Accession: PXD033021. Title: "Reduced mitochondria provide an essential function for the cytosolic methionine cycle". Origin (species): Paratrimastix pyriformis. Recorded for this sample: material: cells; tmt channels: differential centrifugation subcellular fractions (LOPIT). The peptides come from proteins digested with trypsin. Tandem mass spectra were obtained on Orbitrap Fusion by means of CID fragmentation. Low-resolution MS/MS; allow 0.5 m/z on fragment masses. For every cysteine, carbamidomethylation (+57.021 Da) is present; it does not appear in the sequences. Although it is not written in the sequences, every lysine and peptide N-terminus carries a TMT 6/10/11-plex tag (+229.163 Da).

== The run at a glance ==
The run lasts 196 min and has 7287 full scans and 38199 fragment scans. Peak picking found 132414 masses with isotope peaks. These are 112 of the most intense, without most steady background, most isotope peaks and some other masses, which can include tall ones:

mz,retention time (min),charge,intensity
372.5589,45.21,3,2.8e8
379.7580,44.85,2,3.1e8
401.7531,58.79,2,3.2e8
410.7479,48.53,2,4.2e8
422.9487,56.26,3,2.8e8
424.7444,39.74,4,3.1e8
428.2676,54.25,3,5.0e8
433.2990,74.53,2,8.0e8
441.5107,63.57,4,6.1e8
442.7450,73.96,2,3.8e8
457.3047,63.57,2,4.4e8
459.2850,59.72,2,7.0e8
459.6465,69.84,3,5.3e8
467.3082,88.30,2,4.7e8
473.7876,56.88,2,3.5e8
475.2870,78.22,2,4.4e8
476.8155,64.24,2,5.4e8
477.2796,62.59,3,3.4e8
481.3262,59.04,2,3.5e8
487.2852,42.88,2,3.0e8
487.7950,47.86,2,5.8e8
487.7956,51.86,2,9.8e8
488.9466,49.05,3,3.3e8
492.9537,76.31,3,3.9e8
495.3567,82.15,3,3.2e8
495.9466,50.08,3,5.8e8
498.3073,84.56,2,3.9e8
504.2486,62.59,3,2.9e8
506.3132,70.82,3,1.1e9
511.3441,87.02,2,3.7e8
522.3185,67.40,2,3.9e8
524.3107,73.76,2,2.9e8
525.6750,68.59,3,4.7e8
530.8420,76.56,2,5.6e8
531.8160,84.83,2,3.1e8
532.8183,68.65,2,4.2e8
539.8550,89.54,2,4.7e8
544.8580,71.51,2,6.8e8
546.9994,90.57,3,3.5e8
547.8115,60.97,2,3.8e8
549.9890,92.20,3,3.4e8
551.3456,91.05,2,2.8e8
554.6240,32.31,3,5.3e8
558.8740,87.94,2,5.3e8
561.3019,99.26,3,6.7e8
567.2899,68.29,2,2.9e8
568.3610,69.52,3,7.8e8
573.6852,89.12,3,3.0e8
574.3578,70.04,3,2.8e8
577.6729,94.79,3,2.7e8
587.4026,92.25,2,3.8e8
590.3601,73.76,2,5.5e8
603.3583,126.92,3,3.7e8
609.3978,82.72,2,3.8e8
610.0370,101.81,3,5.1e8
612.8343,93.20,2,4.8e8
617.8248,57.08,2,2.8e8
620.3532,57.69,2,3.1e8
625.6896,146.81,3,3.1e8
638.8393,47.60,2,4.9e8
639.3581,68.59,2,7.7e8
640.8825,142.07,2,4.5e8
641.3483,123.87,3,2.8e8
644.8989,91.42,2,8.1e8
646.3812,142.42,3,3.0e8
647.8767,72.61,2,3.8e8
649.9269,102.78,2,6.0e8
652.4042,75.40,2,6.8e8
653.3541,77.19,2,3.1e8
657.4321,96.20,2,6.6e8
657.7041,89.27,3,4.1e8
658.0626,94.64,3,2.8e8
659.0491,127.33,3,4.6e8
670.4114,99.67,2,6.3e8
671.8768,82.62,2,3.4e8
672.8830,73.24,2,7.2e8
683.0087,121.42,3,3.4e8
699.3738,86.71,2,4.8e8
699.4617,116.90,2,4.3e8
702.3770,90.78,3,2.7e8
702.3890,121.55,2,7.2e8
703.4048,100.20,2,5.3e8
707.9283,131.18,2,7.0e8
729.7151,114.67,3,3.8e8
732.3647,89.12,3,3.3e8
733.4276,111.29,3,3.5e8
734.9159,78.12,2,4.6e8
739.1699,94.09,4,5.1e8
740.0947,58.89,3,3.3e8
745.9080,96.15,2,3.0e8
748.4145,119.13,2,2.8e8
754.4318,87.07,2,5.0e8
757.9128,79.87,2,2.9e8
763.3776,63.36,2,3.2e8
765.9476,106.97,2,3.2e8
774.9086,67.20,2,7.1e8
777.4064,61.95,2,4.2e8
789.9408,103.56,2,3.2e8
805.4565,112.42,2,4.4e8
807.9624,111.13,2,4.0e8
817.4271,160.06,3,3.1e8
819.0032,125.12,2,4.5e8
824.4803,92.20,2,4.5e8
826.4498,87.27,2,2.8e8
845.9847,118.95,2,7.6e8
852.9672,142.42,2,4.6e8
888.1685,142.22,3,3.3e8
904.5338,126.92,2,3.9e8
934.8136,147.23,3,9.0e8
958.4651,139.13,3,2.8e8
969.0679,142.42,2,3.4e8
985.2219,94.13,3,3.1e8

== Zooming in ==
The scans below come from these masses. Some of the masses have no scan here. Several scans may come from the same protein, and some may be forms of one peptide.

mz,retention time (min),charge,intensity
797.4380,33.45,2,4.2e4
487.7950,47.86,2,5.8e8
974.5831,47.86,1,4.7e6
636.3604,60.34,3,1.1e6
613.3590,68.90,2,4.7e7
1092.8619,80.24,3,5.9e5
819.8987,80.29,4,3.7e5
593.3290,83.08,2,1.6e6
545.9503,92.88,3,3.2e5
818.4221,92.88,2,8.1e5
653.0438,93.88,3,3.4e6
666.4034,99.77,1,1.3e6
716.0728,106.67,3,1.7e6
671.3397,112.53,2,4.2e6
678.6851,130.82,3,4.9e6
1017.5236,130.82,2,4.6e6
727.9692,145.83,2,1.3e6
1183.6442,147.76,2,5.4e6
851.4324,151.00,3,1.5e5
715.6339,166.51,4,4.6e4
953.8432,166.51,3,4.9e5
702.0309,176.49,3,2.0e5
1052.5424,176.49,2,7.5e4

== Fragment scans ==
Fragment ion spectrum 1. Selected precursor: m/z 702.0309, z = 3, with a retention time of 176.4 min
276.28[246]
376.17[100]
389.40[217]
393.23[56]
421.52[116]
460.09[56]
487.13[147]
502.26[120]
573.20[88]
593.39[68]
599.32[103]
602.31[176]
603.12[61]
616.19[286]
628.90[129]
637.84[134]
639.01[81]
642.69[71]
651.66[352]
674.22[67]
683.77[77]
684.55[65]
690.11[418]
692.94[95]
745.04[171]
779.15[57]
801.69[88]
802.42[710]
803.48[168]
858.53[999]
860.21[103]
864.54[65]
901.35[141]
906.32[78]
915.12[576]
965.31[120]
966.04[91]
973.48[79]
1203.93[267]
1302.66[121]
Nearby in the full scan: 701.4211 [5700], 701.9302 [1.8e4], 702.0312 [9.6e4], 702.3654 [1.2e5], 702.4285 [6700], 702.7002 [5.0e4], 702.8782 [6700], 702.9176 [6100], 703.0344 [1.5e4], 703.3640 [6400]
Likeliest peptide: DDLETGLDDVWNILTR 99%
Fragment assignments:
276.28,y2
389.40,y3
502.26,y4
616.19,y5
802.42,y6
901.35,y7
460.09,b2
573.20,b3
860.21,b6
973.48,b7
602.31,b9++
1302.66,b10
745.04,b11++
801.69,b12++
858.53,b13++
915.12,b14++
965.31,b15++
599.32,y5-NH3
692.94,y12-H2O++
593.39,b9-H2O++
674.22,a4
651.66,y11++ or b10++

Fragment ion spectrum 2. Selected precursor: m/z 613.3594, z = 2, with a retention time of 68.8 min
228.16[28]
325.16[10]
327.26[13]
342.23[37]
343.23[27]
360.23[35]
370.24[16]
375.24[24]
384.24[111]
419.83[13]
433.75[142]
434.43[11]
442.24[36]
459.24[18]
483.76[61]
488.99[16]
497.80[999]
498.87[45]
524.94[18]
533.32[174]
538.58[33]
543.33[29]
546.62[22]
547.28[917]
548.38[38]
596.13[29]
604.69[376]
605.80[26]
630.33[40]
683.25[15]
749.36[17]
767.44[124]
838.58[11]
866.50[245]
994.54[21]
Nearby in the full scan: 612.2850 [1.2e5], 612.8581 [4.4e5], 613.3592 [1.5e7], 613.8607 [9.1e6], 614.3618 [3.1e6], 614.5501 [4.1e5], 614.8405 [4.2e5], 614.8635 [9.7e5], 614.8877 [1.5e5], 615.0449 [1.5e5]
Likeliest peptide: LTVSHVQVN 99%
Fragment assignments:
360.23,y3
543.33,b3
630.33,b4
767.44,b5
384.24,b5++
866.50,b6
994.54,b7
497.80,b7++
547.28,b8++
604.69,parent-H2O++

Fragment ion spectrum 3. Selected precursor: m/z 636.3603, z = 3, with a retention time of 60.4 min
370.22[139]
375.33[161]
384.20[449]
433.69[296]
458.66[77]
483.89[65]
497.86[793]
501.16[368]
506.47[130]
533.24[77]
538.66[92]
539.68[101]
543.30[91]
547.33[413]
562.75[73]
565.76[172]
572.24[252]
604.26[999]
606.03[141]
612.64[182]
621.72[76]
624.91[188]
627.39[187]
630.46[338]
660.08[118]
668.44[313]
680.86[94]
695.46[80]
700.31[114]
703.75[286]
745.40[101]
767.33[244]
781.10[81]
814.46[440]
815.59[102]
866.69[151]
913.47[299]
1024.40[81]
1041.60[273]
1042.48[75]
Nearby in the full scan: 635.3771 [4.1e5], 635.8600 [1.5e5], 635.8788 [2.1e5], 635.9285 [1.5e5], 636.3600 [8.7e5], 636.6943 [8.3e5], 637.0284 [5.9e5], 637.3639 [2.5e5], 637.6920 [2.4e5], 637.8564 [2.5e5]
Relative to scan 2, this peptide measures about 681.35 Da heavier. Recurring here: scan 2's b3, b5, b5++, b7++ and b8++. Shifted by that mass: that scan's y3 to 1041.60 (y9 here).
Likeliest peptide: LTVSHVQVNQAPTQR 99%
Fragment assignments:
501.16,y4
572.24,y5
700.31,y6
814.46,y7
913.47,y8
1041.60,y9
543.30,b3
767.33,b5
384.20,b5++
433.69,b6++
497.86,b7++
547.33,b8++
604.26,b9++
668.44,b10++
703.75,b11++
866.69,b6 or b14++
815.59,y7 iso1
1042.48,y9 iso1

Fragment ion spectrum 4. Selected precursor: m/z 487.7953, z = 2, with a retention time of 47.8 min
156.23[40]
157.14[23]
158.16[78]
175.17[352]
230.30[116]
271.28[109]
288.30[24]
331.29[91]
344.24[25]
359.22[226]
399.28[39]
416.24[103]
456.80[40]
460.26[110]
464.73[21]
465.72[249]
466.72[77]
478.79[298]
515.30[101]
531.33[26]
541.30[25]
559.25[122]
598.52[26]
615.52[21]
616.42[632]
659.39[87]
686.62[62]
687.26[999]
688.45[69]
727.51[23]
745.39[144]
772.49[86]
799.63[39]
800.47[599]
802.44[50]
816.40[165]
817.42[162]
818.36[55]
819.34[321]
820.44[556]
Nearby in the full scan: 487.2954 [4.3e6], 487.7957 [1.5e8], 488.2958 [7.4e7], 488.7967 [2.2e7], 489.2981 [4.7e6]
Likeliest peptide: ETVGAIR 99%
Fragment assignments:
175.17,y1
288.30,y2
416.24,y4
515.30,y5
616.42,y6
460.26,b2
559.25,b3
687.26,b5
800.47,b6
158.16,y1-NH3
399.28,y4-NH3
541.30,b3-H2O
331.29,a1
531.33,a3
659.39,a5
772.49,a6
359.22,b1 or y3
478.79,parent-H2O++
688.45,b5 iso1

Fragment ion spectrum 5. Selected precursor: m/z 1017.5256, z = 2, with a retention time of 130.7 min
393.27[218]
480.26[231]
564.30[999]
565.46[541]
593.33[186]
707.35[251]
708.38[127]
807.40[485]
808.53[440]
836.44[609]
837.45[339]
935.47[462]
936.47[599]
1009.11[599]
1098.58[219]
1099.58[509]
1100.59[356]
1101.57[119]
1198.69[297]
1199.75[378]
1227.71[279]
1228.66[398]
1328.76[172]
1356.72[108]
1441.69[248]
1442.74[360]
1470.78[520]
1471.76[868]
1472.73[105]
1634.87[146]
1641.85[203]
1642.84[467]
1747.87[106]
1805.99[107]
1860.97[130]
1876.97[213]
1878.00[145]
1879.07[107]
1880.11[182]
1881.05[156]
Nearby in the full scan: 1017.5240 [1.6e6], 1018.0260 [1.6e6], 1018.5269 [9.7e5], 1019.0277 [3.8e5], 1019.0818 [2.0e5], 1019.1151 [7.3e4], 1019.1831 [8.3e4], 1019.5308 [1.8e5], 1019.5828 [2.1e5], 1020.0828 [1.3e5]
Likeliest peptide: YSINEVYEGADYILR 99%
Fragment assignments:
564.30,y4
807.40,y7
936.47,y8
1099.58,y9
1198.69,y10
1441.69,y12
1641.85,y14
393.27,b1
480.26,b2
593.33,b3
707.35,b4
836.44,b5
935.47,b6
1098.58,b7
1227.71,b8
1470.78,b11
708.38,b4 iso1
837.45,b5 iso1
1100.59,y9 iso1

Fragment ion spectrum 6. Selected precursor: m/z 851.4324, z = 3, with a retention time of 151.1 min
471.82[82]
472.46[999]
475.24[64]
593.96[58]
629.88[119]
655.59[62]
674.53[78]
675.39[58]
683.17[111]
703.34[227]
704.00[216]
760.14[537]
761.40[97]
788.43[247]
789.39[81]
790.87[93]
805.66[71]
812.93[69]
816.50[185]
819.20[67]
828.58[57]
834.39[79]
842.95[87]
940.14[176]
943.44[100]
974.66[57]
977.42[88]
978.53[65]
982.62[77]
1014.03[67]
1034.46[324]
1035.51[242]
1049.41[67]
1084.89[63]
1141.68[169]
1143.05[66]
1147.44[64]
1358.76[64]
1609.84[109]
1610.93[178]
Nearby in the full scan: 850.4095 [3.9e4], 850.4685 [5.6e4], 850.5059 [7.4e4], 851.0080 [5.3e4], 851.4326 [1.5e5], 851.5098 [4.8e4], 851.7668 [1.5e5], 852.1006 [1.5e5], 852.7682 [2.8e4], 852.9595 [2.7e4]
Likeliest peptide: RSEEPDPFAFLGGMDFAAIPR 99%
Fragment assignments:
789.39,y7
977.42,y9
1034.46,y10
1147.44,y11
683.17,y13++
1609.84,y15
805.66,y15++
828.58,b5
943.44,b6
472.46,b6++
629.88,b9++
760.14,b11++
788.43,b12++
940.14,b15++
703.34,b10++ or a4
978.53,y9 iso1
1035.51,y10 iso1

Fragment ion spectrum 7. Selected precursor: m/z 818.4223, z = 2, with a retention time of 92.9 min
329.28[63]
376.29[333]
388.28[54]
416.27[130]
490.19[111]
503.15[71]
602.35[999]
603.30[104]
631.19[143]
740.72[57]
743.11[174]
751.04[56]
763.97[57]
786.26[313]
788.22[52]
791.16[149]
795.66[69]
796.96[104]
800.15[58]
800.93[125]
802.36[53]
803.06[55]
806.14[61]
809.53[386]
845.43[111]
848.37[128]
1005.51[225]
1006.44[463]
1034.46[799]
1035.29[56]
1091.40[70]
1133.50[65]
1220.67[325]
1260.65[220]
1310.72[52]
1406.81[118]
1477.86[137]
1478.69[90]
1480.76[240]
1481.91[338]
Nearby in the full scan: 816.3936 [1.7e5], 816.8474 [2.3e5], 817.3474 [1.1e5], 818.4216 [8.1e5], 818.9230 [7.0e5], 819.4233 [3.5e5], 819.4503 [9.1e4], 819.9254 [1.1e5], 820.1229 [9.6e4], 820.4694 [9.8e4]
Likeliest peptide: WSQCGWPEK 99%
Fragment assignments:
376.29,y1
602.35,y3
845.43,y5
1005.51,y6
1133.50,y7
1220.67,y8
416.27,b1
631.19,b3
848.37,b5
1034.46,b6
1260.65,b8
388.28,a1
1006.44,a6
809.53,parent-H2O++
1035.29,b6 iso1

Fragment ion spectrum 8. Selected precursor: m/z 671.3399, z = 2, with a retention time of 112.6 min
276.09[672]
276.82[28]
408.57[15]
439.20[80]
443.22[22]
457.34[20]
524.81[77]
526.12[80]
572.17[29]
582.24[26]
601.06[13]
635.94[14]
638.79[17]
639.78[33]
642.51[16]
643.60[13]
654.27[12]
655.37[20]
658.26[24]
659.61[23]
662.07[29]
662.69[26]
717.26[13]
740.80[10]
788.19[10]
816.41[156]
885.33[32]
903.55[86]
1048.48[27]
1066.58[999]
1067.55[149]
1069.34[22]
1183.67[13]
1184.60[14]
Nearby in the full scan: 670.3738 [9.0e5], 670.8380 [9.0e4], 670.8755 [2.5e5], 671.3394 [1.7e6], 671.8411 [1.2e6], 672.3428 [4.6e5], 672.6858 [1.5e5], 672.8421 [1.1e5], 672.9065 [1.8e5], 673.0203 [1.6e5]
Likeliest peptide: INPYVSYPC 99%
Fragment assignments:
276.09,y2
439.20,y3
526.12,y4
885.33,y7
457.34,b2
816.41,b5
903.55,b6
1066.58,b7
1048.48,b7-H2O
1067.55,b7 iso1

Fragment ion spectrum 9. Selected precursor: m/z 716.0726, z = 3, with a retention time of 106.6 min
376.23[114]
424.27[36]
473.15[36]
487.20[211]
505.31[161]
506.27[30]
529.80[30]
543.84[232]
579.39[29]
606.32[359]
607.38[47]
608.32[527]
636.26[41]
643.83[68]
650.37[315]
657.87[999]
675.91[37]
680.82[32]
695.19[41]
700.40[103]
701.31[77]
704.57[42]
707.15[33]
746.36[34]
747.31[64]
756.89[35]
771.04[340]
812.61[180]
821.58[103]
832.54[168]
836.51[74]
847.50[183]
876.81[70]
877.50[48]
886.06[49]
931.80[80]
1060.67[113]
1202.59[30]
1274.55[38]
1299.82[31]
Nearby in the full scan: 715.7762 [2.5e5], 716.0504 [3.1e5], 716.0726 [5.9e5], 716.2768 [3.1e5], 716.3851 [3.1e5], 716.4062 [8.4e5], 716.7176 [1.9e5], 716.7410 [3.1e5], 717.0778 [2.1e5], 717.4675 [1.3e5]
Likeliest peptide: VSYPCHIEVILTEK 99%
Fragment assignments:
376.23,y1
505.31,y2
606.32,y3
832.54,y5
931.80,y6
1060.67,y7
579.39,b3
836.51,b5
543.84,b7++
608.32,b8++
657.87,b9++
771.04,b11++
821.58,b12++
886.06,b13++
812.61,b12-H2O++
487.20,b6++ or y2-H2O
506.27,y2 iso1
607.38,y3 iso1

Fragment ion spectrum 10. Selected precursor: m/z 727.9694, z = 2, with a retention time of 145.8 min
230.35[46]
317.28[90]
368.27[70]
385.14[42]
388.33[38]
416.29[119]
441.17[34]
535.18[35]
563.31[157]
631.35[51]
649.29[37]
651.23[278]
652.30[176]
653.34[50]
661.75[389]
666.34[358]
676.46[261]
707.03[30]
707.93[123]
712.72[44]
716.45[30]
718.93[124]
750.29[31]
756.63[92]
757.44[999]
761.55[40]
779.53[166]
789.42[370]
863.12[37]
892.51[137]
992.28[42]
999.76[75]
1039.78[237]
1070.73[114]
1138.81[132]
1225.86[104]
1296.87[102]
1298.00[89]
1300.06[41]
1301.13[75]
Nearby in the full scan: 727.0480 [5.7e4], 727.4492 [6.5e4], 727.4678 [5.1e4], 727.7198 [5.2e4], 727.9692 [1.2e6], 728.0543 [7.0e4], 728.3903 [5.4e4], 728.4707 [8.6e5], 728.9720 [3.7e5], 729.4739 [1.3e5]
Likeliest peptide: SVFLLPLAPIR 99%
Fragment assignments:
385.14,y3
666.34,y6
779.53,y7
892.51,y8
1039.78,y9
1138.81,y10
317.28,b1
416.29,b2
563.31,b3
676.46,b4
789.42,b5
999.76,b7
1070.73,b8
368.27,y3-NH3
649.29,y6-NH3
388.33,a2
535.18,a3
718.93,parent-H2O++

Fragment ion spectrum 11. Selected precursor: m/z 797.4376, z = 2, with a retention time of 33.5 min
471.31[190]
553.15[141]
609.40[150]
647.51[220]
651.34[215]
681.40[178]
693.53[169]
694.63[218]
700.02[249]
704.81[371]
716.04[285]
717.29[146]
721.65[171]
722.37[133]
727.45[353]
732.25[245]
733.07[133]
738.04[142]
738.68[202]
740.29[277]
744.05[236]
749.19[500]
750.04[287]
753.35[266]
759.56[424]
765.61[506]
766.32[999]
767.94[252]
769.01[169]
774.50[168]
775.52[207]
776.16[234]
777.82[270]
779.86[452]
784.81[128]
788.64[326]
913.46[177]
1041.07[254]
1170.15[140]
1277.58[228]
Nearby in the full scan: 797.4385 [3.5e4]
Likeliest peptide: SHVQVNQAPTQR 35%
Fragment assignments:
700.02,y6
913.46,y8
1041.07,y9
1277.58,y11
553.15,b3
788.64,parent-H2O++

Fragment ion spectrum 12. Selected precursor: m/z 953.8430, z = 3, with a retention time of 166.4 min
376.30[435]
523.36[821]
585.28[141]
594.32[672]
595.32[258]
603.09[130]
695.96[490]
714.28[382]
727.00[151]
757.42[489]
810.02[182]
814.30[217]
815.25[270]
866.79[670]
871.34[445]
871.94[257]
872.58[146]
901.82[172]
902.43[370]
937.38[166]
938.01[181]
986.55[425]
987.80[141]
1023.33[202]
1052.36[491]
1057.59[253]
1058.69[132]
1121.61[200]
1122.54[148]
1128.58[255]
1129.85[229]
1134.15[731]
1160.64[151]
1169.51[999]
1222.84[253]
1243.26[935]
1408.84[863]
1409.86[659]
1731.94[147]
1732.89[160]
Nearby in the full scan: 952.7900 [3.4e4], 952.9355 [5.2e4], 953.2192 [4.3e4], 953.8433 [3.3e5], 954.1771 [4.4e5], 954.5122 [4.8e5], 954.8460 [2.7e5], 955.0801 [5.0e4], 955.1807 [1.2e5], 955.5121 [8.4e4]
Likeliest peptide: NLQEPYFTWPLIAADGGYAFK 99%
Fragment assignments:
376.30,y1
523.36,y2
594.32,y3
757.42,y4
814.30,y5
871.34,y6
986.55,y7
1057.59,y8
1128.58,y9
585.28,b3
714.28,b4
1121.61,b7
1222.84,b8
1408.84,b9
810.02,b11++
1731.94,b12
866.79,b12++
902.43,b13++
937.38,b14++
1023.33,b16++
1052.36,b17++
1169.51,b19++
595.32,y3 iso1
1058.69,y8 iso1
1122.54,b7 iso1
1409.86,b9 iso1
1732.89,b12 iso1

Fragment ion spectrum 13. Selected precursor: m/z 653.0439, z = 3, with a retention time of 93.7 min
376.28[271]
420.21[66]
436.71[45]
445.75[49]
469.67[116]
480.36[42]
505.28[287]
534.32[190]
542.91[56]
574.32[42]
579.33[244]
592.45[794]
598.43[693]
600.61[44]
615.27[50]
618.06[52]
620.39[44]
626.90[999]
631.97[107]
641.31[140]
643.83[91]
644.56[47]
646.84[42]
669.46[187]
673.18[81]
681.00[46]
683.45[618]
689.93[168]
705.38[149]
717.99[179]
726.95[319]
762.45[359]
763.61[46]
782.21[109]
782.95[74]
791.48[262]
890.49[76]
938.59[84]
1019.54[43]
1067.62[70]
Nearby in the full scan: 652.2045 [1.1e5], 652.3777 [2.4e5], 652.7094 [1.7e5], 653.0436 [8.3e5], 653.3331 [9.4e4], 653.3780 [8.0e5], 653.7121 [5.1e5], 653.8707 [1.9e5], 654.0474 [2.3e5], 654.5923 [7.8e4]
Likeliest peptide: LHVPYVEQGLSEK 99%
Fragment assignments:
376.28,y1
505.28,y2
592.45,y3
705.38,y4
762.45,y5
890.49,y6
445.75,y6++
1019.54,y7
641.31,y9++
689.93,y10++
480.36,b2
579.33,b3
420.21,b5++
938.59,b6
469.67,b6++
1067.62,b7
534.32,b7++
598.43,b8++
626.90,b9++
683.45,b10++
726.95,b11++
791.48,b12++
574.32,y3-H2O
436.71,y6-H2O++
681.00,y10-H2O++
717.99,b11-H2O++
763.61,y5 iso1

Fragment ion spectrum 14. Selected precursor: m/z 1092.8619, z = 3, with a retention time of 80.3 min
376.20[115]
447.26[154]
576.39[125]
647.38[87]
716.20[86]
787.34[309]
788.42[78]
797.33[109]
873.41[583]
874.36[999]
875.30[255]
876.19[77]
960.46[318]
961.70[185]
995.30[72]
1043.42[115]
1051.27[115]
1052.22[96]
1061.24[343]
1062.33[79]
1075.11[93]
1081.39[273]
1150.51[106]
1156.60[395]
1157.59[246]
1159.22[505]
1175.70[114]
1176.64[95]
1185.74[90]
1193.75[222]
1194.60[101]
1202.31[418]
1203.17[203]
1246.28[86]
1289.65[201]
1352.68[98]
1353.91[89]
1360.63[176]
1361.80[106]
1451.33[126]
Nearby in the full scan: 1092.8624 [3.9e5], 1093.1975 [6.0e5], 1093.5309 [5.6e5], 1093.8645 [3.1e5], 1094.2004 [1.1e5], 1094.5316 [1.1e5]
Likeliest peptide: NDQEASPNAPVTSASSMANNTSPEAEAK 99%
Fragment assignments:
376.20,y1
447.26,y2
576.39,y3
647.38,y4
873.41,y6
960.46,y7
1175.70,y9
1289.65,y10
1360.63,y11
1061.24,y19++
716.20,b4
787.34,b5
874.36,b6
1156.60,b9
1352.68,b11
1159.22,b21++
1451.33,b27++
797.33,b14-H2O++
1150.51,b21-H2O++ or b21-NH3++
1193.75,b22-H2O++ or y22-NH3++
1202.31,y22++ or b22++
788.42,b5 iso1
875.30,b6 iso1
1176.64,y9 iso1
1361.80,y11 iso1

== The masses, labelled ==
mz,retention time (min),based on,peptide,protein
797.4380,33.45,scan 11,SHVQVNQAPTQR (only a guess),"60S ribosomal protein L17 (A0ABQ8UDM6), if the peptide is right"
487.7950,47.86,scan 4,ETVGAIR,60S ribosomal protein L17 (A0ABQ8UDM6)
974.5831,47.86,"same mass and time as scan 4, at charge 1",ETVGAIR,60S ribosomal protein L17 (A0ABQ8UDM6)
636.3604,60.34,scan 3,LTVSHVQVNQAPTQR,60S ribosomal protein L17 (A0ABQ8UDM6)
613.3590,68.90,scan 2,LTVSHVQVN,60S ribosomal protein L17 (A0ABQ8UDM6)
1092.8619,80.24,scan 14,NDQEASPNAPVTSASSMANNTSPEAEAK,Phospholipid/glycerol acyltransferase domain-containing protein (A0ABQ8UII0)
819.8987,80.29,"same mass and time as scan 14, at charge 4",NDQEASPNAPVTSASSMANNTSPEAEAK,Phospholipid/glycerol acyltransferase domain-containing protein (A0ABQ8UII0)
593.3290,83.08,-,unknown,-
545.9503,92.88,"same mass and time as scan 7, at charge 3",WSQCGWPEK,60S ribosomal protein L17 (A0ABQ8UDM6)
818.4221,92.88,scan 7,WSQCGWPEK,60S ribosomal protein L17 (A0ABQ8UDM6)
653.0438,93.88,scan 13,LHVPYVEQGLSEK,Phospholipid/glycerol acyltransferase domain-containing protein (A0ABQ8UII0)
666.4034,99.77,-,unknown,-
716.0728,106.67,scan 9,VSYPCHIEVILTEK,60S ribosomal protein L17 (A0ABQ8UDM6)
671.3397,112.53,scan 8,INPYVSYPC,60S ribosomal protein L17 (A0ABQ8UDM6)
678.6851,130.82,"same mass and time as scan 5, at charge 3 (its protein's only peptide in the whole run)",YSINEVYEGADYILR,Trafficking protein particle complex subunit 8 (A0ABQ8UJE2) (rests on one peptide)
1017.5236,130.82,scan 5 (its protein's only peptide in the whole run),YSINEVYEGADYILR,Trafficking protein particle complex subunit 8 (A0ABQ8UJE2) (rests on one peptide)
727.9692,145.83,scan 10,SVFLLPLAPIR,Phospholipid/glycerol acyltransferase domain-containing protein (A0ABQ8UII0)
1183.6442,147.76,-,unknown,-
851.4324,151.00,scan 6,RSEEPDPFAFLGGMDFAAIPR,RNA polymerase II subunit A C-terminal domain phosphatase (A0ABQ8U335)
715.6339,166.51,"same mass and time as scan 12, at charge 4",NLQEPYFTWPLIAADGGYAFK,malE
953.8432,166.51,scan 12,NLQEPYFTWPLIAADGGYAFK,malE
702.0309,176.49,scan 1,DDLETGLDDVWNILTR,RNA polymerase II subunit A C-terminal domain phosphatase (A0ABQ8U335)
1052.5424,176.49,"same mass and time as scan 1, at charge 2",DDLETGLDDVWNILTR,RNA polymerase II subunit A C-terminal domain phosphatase (A0ABQ8U335)

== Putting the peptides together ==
- Scans 1 and 6: 2 peptides of RNA polymerase II subunit A C-terminal domain phosphatase (PAPYR_11774, A0ABQ8U335). These scans cover residues 302-322 and 465-480 of its 991 residues.
- Scans 2, 3, 4, 7, 8 and 9: 6 peptides of 60S ribosomal protein L17 (PAPYR_9560, A0ABQ8UDM6). These scans cover residues 37-43, 84-92, 118-132 and 142-159 of its 170 residues. Scan 11 may belong here too.
- Scans 10, 13 and 14: 3 peptides of Phospholipid/glycerol acyltransferase domain-containing protein (PAPYR_6060, A0ABQ8UII0). These scans cover residues 36-46, 187-214 and 282-294 of its 527 residues.